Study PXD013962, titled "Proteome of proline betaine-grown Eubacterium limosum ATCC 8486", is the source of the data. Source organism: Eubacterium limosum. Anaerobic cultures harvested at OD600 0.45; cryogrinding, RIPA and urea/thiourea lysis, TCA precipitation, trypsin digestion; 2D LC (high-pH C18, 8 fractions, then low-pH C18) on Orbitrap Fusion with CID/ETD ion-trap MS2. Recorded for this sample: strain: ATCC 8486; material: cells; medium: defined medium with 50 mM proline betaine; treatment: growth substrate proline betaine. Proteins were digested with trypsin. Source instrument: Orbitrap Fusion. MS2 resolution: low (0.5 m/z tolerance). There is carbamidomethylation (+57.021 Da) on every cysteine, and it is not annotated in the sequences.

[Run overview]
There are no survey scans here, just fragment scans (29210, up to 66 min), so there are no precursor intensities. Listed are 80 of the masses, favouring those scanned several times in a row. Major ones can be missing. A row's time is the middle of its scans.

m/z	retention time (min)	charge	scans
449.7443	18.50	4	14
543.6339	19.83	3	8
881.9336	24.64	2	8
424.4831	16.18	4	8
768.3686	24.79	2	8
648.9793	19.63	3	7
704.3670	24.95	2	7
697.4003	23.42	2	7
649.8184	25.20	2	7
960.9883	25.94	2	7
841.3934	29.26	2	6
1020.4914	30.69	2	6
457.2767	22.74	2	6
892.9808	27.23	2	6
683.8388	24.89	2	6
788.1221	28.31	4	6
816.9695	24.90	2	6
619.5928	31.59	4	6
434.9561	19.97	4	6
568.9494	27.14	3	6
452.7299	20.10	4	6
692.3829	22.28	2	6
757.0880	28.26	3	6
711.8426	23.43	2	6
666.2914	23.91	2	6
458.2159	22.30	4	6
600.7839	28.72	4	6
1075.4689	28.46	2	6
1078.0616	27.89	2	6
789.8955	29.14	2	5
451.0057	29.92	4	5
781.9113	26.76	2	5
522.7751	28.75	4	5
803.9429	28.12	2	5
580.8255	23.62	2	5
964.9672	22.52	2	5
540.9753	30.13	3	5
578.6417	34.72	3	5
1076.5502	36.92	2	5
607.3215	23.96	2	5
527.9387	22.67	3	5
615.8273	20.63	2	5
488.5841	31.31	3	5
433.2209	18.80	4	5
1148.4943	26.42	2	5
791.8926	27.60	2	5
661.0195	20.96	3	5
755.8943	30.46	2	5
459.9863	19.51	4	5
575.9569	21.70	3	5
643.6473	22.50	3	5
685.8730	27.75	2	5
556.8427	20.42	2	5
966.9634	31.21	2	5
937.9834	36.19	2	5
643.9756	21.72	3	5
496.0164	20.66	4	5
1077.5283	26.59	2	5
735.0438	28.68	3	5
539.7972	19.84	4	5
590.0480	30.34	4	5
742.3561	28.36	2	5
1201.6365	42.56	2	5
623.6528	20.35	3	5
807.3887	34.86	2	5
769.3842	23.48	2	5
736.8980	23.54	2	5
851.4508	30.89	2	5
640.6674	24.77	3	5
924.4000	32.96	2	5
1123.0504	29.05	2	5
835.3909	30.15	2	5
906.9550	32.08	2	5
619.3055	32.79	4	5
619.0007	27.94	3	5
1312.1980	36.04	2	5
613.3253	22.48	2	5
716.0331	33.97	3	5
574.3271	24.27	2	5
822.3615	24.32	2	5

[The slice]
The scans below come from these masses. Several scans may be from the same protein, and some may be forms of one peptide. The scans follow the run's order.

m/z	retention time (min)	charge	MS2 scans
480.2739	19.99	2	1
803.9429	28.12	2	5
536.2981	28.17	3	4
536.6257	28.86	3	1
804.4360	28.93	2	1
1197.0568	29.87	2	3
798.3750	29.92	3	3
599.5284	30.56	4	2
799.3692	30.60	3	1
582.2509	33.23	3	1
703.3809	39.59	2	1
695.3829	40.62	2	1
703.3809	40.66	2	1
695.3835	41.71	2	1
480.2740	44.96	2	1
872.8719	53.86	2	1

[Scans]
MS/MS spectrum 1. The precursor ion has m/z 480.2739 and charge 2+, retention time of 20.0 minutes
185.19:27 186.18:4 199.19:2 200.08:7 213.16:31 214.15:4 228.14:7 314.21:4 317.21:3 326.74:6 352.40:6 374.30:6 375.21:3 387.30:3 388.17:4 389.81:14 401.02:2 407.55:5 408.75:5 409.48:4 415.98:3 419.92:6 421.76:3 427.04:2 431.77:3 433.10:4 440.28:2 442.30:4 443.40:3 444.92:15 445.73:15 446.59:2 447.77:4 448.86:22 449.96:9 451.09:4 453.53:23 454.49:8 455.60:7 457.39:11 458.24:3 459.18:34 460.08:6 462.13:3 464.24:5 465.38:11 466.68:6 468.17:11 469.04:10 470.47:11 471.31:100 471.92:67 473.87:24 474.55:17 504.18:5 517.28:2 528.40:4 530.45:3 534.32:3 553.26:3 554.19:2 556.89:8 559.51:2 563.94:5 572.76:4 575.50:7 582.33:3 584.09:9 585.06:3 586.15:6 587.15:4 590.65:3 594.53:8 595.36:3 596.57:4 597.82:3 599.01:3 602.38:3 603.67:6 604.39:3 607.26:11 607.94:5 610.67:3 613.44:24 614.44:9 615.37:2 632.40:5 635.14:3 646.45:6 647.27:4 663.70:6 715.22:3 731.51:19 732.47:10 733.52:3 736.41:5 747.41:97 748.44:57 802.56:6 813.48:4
Interpreted peaks: 471.31: precursor-H2O++, 747.41: y7, 748.44: y7 iso1, 213.16: b2, 185.19: a2, 314.21: b3, 813.48: b8, 317.21: y3
Shortlist:
- LVTAEEAVK - 95%
Protein: Butyryl-CoA:acetate CoA-transferase (B2M23_20590, A0AAC9QXY4)

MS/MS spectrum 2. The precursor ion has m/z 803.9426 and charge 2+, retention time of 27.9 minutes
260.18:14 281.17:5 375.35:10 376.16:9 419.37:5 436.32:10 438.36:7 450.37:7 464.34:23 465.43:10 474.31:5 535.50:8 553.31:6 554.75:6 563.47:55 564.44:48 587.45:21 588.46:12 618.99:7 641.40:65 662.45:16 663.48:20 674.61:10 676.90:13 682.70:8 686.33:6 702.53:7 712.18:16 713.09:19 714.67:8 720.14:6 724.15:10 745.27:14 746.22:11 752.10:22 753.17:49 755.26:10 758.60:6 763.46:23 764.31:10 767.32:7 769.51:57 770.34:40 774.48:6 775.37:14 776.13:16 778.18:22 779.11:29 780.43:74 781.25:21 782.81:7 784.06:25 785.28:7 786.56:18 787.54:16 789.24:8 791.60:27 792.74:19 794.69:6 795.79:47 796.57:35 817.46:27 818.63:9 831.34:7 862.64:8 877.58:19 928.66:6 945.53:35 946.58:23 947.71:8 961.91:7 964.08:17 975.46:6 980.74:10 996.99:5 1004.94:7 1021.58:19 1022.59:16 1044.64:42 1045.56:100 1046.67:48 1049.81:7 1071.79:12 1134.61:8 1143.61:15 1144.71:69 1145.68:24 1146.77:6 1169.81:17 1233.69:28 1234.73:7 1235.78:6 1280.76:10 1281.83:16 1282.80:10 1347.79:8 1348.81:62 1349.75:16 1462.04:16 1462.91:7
Interpreted peaks: 563.47: b6, 1044.64: y9, 945.53: y8, 791.60: b8, 464.34: b5, 946.58: y8 iso1, 587.45: y5, 877.58: a9, 662.45: b7, 712.18: y13++, 1143.61: y10, 260.18: y2, 375.35: y3, 436.32: a5, 674.61: b13++, 1280.76: y11, 1347.79: b13, 535.50: a6, 702.53: y6, 928.66: y8-NH3, 774.48: b8-NH3, 474.31: y4
Shortlist:
- ALAAHVVENDLVDLK - 90%
Protein: Butyryl-CoA:acetate CoA-transferase (B2M23_20590, A0AAC9QXY4)

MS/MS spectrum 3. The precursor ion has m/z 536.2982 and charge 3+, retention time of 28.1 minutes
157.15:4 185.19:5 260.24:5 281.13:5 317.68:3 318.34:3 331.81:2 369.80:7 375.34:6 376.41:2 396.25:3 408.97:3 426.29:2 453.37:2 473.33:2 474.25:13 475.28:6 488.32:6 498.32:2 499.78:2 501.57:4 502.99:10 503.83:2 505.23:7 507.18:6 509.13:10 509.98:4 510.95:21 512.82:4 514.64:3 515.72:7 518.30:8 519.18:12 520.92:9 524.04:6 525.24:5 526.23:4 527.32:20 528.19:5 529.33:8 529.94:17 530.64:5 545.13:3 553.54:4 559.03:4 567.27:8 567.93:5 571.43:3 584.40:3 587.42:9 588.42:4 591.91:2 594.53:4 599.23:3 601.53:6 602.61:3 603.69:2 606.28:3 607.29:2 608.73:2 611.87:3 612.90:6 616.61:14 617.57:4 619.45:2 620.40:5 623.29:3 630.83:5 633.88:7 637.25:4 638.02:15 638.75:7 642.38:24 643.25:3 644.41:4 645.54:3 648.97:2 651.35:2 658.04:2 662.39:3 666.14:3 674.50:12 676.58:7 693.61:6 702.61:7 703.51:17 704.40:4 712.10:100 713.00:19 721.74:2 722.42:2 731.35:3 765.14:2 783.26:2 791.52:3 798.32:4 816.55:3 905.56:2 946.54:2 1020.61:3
The same neutral mass as scan 2, in a different charge state and at about the same time. Shared peaks include that scan's b7, b8, b13++, y2, y3, y4, y5 and y13++.
Interpreted peaks: 712.10: y13++, 510.95: b10++, 474.25: y4, 674.50: b13++, 587.42: y5, 567.27: b11++, 375.34: y3, 185.19: b2, 260.24: y2, 588.42: y5 iso1, 816.55: y7, 1020.61: b10, 662.39: b7, 791.52: b8, 905.56: b9, 376.41: y3 iso1
Shortlist:
- ALAAHVVENDLVDLK - 99%
Protein: Butyryl-CoA:acetate CoA-transferase (B2M23_20590, A0AAC9QXY4)

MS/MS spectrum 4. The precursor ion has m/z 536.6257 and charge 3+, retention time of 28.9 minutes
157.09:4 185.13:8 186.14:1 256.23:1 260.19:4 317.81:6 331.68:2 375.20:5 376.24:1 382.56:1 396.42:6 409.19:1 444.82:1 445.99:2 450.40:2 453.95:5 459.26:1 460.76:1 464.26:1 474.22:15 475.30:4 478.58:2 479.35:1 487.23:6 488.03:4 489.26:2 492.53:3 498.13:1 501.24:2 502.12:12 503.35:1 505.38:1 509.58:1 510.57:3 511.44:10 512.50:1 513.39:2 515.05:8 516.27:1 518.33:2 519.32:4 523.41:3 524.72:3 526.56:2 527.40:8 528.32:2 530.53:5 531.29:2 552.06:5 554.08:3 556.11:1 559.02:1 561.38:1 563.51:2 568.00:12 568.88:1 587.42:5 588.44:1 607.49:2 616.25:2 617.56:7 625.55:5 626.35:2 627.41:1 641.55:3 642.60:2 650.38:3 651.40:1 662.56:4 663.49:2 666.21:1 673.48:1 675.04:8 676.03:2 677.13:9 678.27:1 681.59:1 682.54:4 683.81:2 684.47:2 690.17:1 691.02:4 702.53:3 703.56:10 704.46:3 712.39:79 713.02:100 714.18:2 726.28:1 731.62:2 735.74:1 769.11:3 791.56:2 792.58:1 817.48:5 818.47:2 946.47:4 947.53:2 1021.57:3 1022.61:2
Relative to scan 3, the neutral mass is about 0.98 Da heavier. The peaks in common include that scan's b2, b8, b10++, y2, y3, y5 and y13++.
Interpreted peaks: 712.39: y13++, 474.22: y4 or y8++, 502.12: b10-H2O++, 568.00: b11++, 703.56: y13-H2O++, 511.44: b10++, 677.13: y12++, 675.04: b13++, 185.13: b2, 515.05: y9-NH3++, 396.42: b8++, 817.48: y7, 375.20: y3, 587.42: y5, 260.19: y2, 157.09: a2, 946.47: y8, 769.11: y14++, 702.53: y6, 1021.57: b10, 641.55: y11++, 523.41: y9++, 818.47: y7 iso1, 947.53: y8 iso1, 791.56: b8, 1022.61: b10 iso1, 588.44: y5 iso1, 376.24: y3 iso1, 792.58: b8 iso1
Shortlist:
- ALAAHVVEN(deam)DLVDLK - 98%
Protein: Butyryl-CoA:acetate CoA-transferase (B2M23_20590, A0AAC9QXY4)

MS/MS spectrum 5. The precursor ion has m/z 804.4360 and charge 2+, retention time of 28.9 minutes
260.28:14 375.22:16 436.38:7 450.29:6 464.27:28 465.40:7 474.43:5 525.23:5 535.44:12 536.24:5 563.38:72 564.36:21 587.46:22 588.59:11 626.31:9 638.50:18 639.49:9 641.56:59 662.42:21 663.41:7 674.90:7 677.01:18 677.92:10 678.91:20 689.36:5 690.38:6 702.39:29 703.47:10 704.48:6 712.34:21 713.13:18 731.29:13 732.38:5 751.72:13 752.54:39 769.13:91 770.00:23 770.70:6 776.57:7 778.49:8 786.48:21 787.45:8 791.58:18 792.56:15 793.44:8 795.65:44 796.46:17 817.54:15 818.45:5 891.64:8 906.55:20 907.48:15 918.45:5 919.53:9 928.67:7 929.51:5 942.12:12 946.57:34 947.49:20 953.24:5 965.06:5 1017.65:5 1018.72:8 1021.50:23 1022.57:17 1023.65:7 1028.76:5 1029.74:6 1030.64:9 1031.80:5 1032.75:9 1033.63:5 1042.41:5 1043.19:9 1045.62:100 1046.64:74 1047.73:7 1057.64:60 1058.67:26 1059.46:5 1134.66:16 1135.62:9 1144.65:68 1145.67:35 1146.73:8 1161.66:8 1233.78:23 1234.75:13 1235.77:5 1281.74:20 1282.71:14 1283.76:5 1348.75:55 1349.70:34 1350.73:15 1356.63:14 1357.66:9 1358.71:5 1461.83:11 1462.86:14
The same neutral mass as scan 4, at another charge and at about the same time. The peaks in common include that scan's y5, y6, y7, y8, y11++, y12++, y13++ and y14++.
Interpreted peaks: 1045.62: y9, 769.13: y14++, 1046.64: y9 iso1, 563.38: b6, 1144.65: y10, 641.56: y11++, 1348.75: b13, 795.65: precursor-H2O++, 1145.67: y10 iso1, 946.57: y8, 1349.70: b13 iso1, 702.39: y6, 464.27: b5, 1233.78: b12, 1021.50: b10, 587.46: y5, 662.42: b7, 712.34: y13++, 564.36: b6 iso1, 947.49: y8 iso1, 906.55: b9, 1281.74: y11, 791.58: b8, 677.01: y12++, 1022.57: b10 iso1, 1134.66: b11, 375.22: y3, 907.48: b9 iso1, 817.54: y7, 260.28: y2, 1282.71: y11 iso1, 1234.75: b12 iso1, 535.44: a6, 1461.83: b14, 703.47: y6 iso1, 1135.62: b11 iso1, 436.38: a5, 465.40: b5 iso1, 663.41: b7 iso1, 674.90: b13++, 474.43: y4, 818.45: y7 iso1
Shortlist:
- ALAAHVVEN(deam)DLVDLK - 99%
Protein: Butyryl-CoA:acetate CoA-transferase (B2M23_20590, A0AAC9QXY4)

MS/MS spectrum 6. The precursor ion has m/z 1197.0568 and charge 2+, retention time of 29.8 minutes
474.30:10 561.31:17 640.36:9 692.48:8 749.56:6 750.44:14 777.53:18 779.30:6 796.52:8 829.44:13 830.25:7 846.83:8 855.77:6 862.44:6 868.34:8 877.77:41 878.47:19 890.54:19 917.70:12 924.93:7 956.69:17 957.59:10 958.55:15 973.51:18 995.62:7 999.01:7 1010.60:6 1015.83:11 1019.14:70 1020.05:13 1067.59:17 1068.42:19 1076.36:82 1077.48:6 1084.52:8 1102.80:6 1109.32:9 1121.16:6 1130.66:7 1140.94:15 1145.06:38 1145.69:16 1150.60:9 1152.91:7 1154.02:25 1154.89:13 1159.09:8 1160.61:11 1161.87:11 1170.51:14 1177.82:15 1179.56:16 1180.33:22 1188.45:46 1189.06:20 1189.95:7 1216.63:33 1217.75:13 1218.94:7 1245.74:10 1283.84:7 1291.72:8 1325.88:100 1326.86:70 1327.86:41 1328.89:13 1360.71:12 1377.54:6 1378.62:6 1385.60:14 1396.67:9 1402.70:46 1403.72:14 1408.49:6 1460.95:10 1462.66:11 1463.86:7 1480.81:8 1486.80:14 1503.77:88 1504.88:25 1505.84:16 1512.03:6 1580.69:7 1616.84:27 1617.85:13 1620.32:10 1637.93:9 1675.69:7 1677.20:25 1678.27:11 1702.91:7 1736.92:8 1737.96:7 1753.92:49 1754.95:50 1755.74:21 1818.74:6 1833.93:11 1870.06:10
Interpreted peaks: 1503.77: y12, 1076.36: y18++, 1019.14: y17++, 1754.95: y14 iso1, 1753.92: y14, 1188.45: precursor-H2O++, 1402.70: y11, 877.77: y14++, 1216.63: y10, 1616.84: y13, 1504.88: y12 iso1, 890.54: b8, 777.53: b7, 973.51: b9-H2O, 561.31: y5, 1403.72: y11 iso1, 1217.75: y10 iso1, 1617.85: y13 iso1, 829.44: y7, 1360.71: b12-H2O, 1160.61: b10-NH3, 474.30: y4, 640.36: b6, 1291.72: b11, 1084.52: y9-H2O, 1736.92: y14-NH3, 692.48: y6, 1737.96: y14-NH3 iso1, 830.25: y7 iso1, 749.56: a7, 862.44: a8
Shortlist:
- IENPADHITWNSWHMSGIER - 99%
Protein: Butyryl-CoA:acetate CoA-transferase (B2M23_20590, A0AAC9QXY4)

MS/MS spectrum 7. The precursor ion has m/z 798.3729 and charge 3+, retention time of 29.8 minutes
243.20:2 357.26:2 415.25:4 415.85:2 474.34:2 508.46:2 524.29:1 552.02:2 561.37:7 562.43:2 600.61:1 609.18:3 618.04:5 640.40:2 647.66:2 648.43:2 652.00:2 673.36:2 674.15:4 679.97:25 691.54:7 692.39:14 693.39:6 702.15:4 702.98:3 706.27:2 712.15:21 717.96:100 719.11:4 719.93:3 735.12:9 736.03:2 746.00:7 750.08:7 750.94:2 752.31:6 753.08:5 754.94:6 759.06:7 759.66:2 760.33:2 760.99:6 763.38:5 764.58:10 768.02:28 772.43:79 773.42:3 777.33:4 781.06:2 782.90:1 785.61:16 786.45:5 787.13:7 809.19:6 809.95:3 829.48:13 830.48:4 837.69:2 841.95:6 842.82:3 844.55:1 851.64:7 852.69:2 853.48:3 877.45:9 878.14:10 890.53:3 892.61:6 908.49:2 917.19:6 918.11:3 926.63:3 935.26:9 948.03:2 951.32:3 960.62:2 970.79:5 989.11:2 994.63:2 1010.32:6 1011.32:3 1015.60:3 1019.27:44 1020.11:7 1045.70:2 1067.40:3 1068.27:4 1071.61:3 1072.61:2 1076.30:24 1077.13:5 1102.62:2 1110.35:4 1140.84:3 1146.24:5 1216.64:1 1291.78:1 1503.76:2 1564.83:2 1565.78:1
The same neutral mass as scan 6, at another charge and at about the same time. Shared peaks include that scan's y5, y6, y7, y10, y12, y14++, y17++ and y18++.
Interpreted peaks: 717.96: y18+++, 1019.27: y17++, 679.97: y17+++, 1076.30: y18++, 712.15: y18-H2O+++ or y18-NH3+++, 692.39: y6, 829.48: y7, 877.45: y14++, 935.26: y15++, 561.37: y5, 851.64: b14++, 752.31: y12++, 917.19: b15++, 693.39: y6 iso1, 809.19: y13++, 970.79: y16++, 702.15: y11++, 777.33: b7, 830.48: y7 iso1, 1140.84: y19++, 1015.60: y8, 890.53: b8, 1102.62: y9, 474.34: y4, 562.43: y5 iso1, 357.26: b3, 960.62: b16++, 1503.76: y12, 1564.83: b13, 1565.78: b13 iso1, 1216.64: y10
Shortlist:
- IENPADHITWNSWHMSGIER - 99%
Protein: Butyryl-CoA:acetate CoA-transferase (B2M23_20590, A0AAC9QXY4)

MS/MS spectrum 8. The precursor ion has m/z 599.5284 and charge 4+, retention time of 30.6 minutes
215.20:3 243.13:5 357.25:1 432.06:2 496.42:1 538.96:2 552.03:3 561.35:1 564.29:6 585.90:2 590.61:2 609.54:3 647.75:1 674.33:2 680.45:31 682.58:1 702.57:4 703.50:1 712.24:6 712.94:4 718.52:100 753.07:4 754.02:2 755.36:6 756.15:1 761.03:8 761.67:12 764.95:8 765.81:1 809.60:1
Interpreted peaks: 718.52: y18+++, 680.45: y17+++, 761.67: y19+++, 243.13: b2, 215.20: a2
Shortlist:
- IENPADHITWNSWHM(ox)SGVER - 90%
Protein: a variant or close relative of Butyryl-CoA:acetate CoA-transferase (B2M23_20590, A0AAC9QXY4)

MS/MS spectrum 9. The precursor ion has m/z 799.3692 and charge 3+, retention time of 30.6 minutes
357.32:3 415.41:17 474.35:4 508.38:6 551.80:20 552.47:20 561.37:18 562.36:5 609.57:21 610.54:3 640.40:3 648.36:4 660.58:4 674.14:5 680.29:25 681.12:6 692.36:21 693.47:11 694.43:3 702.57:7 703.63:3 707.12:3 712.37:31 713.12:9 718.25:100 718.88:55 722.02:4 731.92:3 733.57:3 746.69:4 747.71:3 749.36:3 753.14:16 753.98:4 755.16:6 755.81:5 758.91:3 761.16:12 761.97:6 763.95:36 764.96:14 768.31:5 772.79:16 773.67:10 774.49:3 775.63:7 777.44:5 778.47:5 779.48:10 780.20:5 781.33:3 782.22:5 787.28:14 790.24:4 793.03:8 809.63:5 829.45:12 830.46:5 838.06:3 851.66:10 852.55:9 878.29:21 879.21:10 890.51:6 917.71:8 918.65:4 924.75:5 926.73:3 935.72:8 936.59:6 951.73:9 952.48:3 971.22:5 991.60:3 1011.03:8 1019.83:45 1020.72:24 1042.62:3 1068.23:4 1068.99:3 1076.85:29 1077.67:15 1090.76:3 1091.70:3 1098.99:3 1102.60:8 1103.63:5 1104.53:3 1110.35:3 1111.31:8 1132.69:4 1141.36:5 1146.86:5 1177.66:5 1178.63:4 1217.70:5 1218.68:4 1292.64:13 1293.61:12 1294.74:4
Interpreted peaks: 718.25: y18+++, 1019.83: y17++, 1076.85: y18++, 878.29: y14++, 753.14: y12++, 851.66: b14++, 1011.03: y17-H2O++, 890.51: b8, 1177.66: b10, 777.44: b7, 1178.63: b10 iso1, 640.40: b6, 357.32: b3, 991.60: b9
Shortlist:
- IENPADHITWNSWHM(ox)SGVER isolated at M+1 - 99%
Protein: a variant or close relative of Butyryl-CoA:acetate CoA-transferase (B2M23_20590, A0AAC9QXY4)

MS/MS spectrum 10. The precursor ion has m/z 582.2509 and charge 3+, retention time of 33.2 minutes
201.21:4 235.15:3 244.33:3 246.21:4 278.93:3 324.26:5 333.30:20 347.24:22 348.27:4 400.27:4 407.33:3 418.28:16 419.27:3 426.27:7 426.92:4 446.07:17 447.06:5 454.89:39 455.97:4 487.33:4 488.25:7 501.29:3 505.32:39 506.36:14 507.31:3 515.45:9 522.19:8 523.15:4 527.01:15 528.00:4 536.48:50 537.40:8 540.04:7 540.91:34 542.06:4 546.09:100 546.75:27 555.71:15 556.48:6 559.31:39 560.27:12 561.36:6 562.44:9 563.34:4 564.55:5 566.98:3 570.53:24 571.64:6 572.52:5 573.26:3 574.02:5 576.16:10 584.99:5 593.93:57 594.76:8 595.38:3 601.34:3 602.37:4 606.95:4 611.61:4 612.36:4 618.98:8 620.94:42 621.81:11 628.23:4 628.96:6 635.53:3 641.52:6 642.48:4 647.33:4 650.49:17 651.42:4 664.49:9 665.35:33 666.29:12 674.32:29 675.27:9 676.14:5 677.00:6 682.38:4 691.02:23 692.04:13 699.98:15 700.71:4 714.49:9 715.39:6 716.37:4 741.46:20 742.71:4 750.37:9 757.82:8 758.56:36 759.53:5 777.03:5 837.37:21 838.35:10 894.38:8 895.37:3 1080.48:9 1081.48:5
Interpreted peaks: 593.93: y10++, 536.48: y9++, 620.94: b10++, 505.32: y5, 559.31: b5, 454.89: y8++, 540.91: b9++, 665.35: y6, 674.32: b6, 691.02: b12-H2O++, 347.24: y3, 837.37: b7, 741.46: b13-H2O++, 333.30: y6++, 650.49: y11++, 418.28: y4, 699.98: b12++, 506.36: y5 iso1, 666.29: y6 iso1, 560.27: b5 iso1, 838.35: b7 iso1, 664.49: b11++, 675.27: b6 iso1, 750.37: b13++, 1080.48: b9, 894.38: b8, 488.25: y5-NH3, 426.27: y7++, 1081.48: b9 iso1, 647.33: y6-H2O, 246.21: y2, 487.33: y5-H2O, 400.27: y4-H2O, 895.37: b8 iso1
Shortlist:
- SGDWLDYGWCSATAR - 99%
Protein: Butyryl-CoA:acetate CoA-transferase (B2M23_20590, A0AAC9QXY4)

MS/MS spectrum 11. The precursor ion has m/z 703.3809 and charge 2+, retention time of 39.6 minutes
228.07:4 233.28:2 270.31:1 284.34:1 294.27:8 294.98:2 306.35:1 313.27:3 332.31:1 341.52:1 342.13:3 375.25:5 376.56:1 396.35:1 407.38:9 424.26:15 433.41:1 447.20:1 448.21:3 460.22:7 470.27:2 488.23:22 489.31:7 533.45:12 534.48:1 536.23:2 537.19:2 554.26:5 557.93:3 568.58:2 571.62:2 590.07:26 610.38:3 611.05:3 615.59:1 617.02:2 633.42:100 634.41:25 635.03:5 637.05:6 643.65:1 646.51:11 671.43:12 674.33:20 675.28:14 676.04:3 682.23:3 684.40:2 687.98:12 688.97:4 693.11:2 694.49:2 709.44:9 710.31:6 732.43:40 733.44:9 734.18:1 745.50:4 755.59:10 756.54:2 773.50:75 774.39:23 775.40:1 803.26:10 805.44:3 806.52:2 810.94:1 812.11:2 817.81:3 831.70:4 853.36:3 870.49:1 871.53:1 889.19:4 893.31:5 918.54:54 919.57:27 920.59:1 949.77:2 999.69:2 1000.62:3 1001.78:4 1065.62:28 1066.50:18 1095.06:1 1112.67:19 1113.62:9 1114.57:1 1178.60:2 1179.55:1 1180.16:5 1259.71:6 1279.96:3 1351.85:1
Interpreted peaks: 633.42: y5, 773.50: b7, 918.54: y7, 732.43: y6, 1065.62: y8, 919.57: y7 iso1, 590.07: y9++, 634.41: y5 iso1, 774.39: b7 iso1, 488.23: b5, 674.33: b6, 1112.67: b10, 1066.50: y8 iso1, 533.45: y8++, 646.51: y10++, 755.59: b7-H2O, 1113.62: b10 iso1, 733.44: y6 iso1, 407.38: y3, 294.27: y2, 460.22: a5, 489.31: b5 iso1, 1259.71: b11, 228.07: b3, 745.50: a7, 313.27: a4, 756.54: b7-H2O iso1, 1178.60: y9, 470.27: b5-H2O, 694.49: precursor-H2O++, 1179.55: y9 iso1, 870.49: b8
Shortlist:
- GGILM(ox)WVPEIFK - 99%
Protein: Butyryl-CoA:acetate CoA-transferase (B2M23_20590, A0AAC9QXY4)

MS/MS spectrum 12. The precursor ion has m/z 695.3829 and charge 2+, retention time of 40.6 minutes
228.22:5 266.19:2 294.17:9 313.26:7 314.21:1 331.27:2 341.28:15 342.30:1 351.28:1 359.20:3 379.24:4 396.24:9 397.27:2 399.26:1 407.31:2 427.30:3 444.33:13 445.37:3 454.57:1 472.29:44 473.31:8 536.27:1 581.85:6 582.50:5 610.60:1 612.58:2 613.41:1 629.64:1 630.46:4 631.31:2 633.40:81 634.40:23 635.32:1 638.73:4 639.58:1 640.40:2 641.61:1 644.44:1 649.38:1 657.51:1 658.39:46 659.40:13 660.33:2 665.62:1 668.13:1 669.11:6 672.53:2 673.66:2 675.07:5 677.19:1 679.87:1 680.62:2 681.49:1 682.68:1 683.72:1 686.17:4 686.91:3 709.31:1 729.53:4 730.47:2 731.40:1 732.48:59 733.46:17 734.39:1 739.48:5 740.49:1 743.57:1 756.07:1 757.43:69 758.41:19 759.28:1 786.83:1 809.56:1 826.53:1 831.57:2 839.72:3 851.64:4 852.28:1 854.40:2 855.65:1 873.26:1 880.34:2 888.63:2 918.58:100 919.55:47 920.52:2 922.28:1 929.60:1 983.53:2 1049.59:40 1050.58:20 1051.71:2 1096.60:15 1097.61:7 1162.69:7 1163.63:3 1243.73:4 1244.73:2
Compared with scan 11, the neutral mass is about 16.00 Da lighter. Shared peaks include that scan's b3, y2, y3, y5, y6 and y7. Shifted by that mass: scan 11's b5 to 472.29, b6 to 658.39, b7 to 757.43, b10 to 1096.60, b11 to 1243.73.
Interpreted peaks: 918.58: y7, 633.40: y5, 757.43: b7, 732.48: y6, 919.55: y7 iso1, 658.39: b6, 472.29: b5, 1049.59: y8, 634.40: y5 iso1, 1050.58: y8 iso1, 758.41: b7 iso1, 733.46: y6 iso1, 1096.60: b10, 341.28: b4, 444.33: a5, 659.40: b6 iso1, 294.17: y2, 473.31: b5 iso1, 1097.61: b10 iso1, 1162.69: y9, 313.26: a4, 581.85: y9++, 739.48: b7-H2O, 228.22: b3, 630.46: a6, 1243.73: b11, 729.53: a7, 1163.63: y9 iso1, 1244.73: b11 iso1, 407.31: y3, 740.49: b7-H2O iso1
Shortlist:
- GGILMWVPEIFK - 99%
Protein: Butyryl-CoA:acetate CoA-transferase (B2M23_20590, A0AAC9QXY4)

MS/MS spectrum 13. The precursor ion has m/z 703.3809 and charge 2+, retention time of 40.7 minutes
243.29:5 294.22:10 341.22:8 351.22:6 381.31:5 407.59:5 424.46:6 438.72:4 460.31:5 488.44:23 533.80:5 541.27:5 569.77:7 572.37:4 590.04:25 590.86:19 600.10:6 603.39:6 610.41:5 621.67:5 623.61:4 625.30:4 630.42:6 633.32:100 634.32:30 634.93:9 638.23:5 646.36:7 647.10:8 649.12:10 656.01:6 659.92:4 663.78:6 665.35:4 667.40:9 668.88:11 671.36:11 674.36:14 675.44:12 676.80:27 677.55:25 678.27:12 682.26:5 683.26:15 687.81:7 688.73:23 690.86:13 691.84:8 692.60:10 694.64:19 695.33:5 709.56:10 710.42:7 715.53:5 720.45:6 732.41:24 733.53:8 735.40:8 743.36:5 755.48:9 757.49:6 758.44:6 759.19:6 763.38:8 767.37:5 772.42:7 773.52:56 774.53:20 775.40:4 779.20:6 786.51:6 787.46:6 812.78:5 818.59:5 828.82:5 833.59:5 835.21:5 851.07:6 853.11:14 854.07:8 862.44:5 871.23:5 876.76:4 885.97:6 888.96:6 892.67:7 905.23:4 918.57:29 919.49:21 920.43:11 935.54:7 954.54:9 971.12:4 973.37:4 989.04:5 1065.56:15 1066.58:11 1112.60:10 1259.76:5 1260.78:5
The same precursor as scan 11. Shared peaks include scan 11's b10, b11, y2, y5, y6, y7, y8 and y9++.
Interpreted peaks: 633.32: y5, 773.52: b7, 634.32: y5 iso1, 918.57: y7, 590.04: y9++, 732.41: y6, 919.49: y7 iso1, 774.53: b7 iso1, 694.64: precursor-H2O++, 1065.56: y8, 674.36: b6, 1066.58: y8 iso1, 1112.60: b10, 294.22: y2, 755.48: b7-H2O, 733.53: y6 iso1, 341.22: b4, 715.53: y6-NH3, 460.31: a5, 1259.76: b11
Shortlist:
- GGILM(ox)WVPEIFK - 99%
Protein: Butyryl-CoA:acetate CoA-transferase (B2M23_20590, A0AAC9QXY4)

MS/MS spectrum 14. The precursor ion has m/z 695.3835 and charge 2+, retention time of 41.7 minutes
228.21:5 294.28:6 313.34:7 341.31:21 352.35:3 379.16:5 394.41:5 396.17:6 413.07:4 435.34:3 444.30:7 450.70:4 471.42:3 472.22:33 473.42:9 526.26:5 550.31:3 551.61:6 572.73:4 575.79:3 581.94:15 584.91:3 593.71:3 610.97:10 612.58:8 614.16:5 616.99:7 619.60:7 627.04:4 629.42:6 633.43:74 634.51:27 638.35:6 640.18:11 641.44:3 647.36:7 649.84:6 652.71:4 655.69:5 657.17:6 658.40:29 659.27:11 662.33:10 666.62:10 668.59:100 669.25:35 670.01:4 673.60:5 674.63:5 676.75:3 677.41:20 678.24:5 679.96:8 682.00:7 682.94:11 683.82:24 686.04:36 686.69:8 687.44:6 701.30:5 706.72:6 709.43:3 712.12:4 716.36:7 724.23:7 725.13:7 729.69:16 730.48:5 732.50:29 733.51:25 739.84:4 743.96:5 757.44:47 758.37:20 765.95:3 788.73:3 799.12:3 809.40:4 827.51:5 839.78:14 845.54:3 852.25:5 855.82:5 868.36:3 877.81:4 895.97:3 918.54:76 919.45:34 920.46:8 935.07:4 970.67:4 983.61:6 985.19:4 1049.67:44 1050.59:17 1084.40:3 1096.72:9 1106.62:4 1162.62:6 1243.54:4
The same precursor as scan 12. The peaks in common include that scan's b10, y2, y5, y6, y7, y8, y9 and y9++.
Interpreted peaks: 918.54: y7, 633.43: y5, 757.44: b7, 1049.67: y8, 686.04: precursor-H2O++, 919.45: y7 iso1, 472.22: b5, 658.40: b6, 732.50: y6, 634.51: y5 iso1, 341.31: b4, 758.37: b7 iso1, 1050.59: y8 iso1, 581.94: y9++, 659.27: b6 iso1, 1096.72: b10, 444.30: a5, 313.34: a4, 294.28: y2, 983.61: b9, 1162.62: y9, 228.21: b3
Shortlist:
- GGILMWVPEIFK - 99%
Protein: Butyryl-CoA:acetate CoA-transferase (B2M23_20590, A0AAC9QXY4)

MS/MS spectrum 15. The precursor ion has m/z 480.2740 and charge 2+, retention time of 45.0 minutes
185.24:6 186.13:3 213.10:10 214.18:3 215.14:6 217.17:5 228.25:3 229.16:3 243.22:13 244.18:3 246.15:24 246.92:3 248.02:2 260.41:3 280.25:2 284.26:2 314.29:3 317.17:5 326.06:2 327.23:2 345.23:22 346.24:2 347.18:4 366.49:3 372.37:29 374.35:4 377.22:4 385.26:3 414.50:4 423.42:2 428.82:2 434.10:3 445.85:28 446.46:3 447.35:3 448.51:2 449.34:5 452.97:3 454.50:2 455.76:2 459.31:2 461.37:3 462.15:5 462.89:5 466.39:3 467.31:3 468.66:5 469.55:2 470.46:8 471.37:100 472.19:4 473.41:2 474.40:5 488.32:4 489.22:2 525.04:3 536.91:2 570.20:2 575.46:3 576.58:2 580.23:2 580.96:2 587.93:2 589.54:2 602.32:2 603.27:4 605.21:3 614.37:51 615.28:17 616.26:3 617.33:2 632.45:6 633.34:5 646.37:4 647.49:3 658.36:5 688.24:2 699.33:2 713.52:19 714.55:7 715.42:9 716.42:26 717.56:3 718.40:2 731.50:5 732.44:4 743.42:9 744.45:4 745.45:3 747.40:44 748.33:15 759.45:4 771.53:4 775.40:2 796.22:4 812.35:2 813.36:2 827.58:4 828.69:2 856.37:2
Same precursor as scan 1, but 25 min later. The peaks in common include that scan's b2, b8, y3 and y7.
Interpreted peaks: 471.37: precursor-H2O++, 747.40: y7, 246.15: y2, 748.33: y7 iso1, 213.10: b2, 185.24: a2, 317.17: y3, 646.37: y6, 229.16: y2-NH3, 385.26: b4, 813.36: b8
Shortlist:
- LVTAEEAVK - 99%
Protein: Butyryl-CoA:acetate CoA-transferase (B2M23_20590, A0AAC9QXY4)

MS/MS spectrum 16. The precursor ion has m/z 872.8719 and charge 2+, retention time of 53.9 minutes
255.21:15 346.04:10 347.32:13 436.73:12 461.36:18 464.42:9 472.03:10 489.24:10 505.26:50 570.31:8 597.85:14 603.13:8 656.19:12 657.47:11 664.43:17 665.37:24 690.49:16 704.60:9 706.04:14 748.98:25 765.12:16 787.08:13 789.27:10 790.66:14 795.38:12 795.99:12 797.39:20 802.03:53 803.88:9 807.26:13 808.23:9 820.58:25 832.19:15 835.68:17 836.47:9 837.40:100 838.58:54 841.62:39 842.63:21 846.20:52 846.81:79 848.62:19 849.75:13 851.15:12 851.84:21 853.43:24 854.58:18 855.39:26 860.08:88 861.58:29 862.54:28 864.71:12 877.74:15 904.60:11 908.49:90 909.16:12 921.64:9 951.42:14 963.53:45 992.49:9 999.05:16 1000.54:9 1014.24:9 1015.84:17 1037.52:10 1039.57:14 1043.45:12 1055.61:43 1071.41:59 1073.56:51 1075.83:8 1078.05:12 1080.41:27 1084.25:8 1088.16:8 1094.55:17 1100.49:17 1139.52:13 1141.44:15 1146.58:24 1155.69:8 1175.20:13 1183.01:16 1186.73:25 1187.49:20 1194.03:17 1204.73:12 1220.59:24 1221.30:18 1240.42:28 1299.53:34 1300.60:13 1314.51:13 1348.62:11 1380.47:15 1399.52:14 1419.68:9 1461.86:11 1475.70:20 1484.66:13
The same neutral mass as scan 10, at another charge, but 21 min later. The peaks in common include scan 10's b7, b9, y3, y5 and y6.
Interpreted peaks: 837.40: b7, 908.49: y8, 1071.41: y9, 838.58: b7 iso1, 505.26: y5, 1299.53: y11, 1240.42: b10, 1080.41: b9, 665.37: y6, 1380.47: b12-H2O, 347.32: y3, 1300.60: y11 iso1, 656.19: b6-H2O
Shortlist:
- SGDWLDYGWCSATAR - 99%
Protein: Butyryl-CoA:acetate CoA-transferase (B2M23_20590, A0AAC9QXY4)

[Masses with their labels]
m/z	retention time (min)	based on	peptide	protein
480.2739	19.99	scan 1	LVTAEEAVK	Butyryl-CoA:acetate CoA-transferase (A0AAC9QXY4)
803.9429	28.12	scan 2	ALAAHVVENDLVDLK	Butyryl-CoA:acetate CoA-transferase (A0AAC9QXY4)
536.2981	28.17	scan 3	ALAAHVVENDLVDLK	Butyryl-CoA:acetate CoA-transferase (A0AAC9QXY4)
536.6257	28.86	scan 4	ALAAHVVEN(deam)DLVDLK	Butyryl-CoA:acetate CoA-transferase (A0AAC9QXY4)
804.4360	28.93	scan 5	ALAAHVVEN(deam)DLVDLK	Butyryl-CoA:acetate CoA-transferase (A0AAC9QXY4)
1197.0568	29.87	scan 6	IENPADHITWNSWHMSGIER	Butyryl-CoA:acetate CoA-transferase (A0AAC9QXY4)
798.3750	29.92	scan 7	IENPADHITWNSWHMSGIER	Butyryl-CoA:acetate CoA-transferase (A0AAC9QXY4)
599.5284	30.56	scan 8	IENPADHITWNSWHM(ox)SGVER	a variant or close relative of Butyryl-CoA:acetate CoA-transferase (A0AAC9QXY4)
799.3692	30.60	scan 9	IENPADHITWNSWHM(ox)SGVER isolated at M+1	a variant or close relative of Butyryl-CoA:acetate CoA-transferase (A0AAC9QXY4)
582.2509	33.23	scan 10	SGDWLDYGWCSATAR	Butyryl-CoA:acetate CoA-transferase (A0AAC9QXY4)
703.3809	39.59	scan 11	GGILM(ox)WVPEIFK	Butyryl-CoA:acetate CoA-transferase (A0AAC9QXY4)
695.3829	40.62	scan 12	GGILMWVPEIFK	Butyryl-CoA:acetate CoA-transferase (A0AAC9QXY4)
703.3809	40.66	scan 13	GGILM(ox)WVPEIFK	Butyryl-CoA:acetate CoA-transferase (A0AAC9QXY4)
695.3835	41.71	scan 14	GGILMWVPEIFK	Butyryl-CoA:acetate CoA-transferase (A0AAC9QXY4)
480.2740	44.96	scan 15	LVTAEEAVK	Butyryl-CoA:acetate CoA-transferase (A0AAC9QXY4)
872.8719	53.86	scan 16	SGDWLDYGWCSATAR	Butyryl-CoA:acetate CoA-transferase (A0AAC9QXY4)

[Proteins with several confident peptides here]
- Scans 1, 2, 3, 4, 5, 6, 7, 8, 9, 10, 11, 12, 13, 14, 15 and 16: 6 peptides of Butyryl-CoA:acetate CoA-transferase (B2M23_20590, A0AAC9QXY4) or of its close relatives.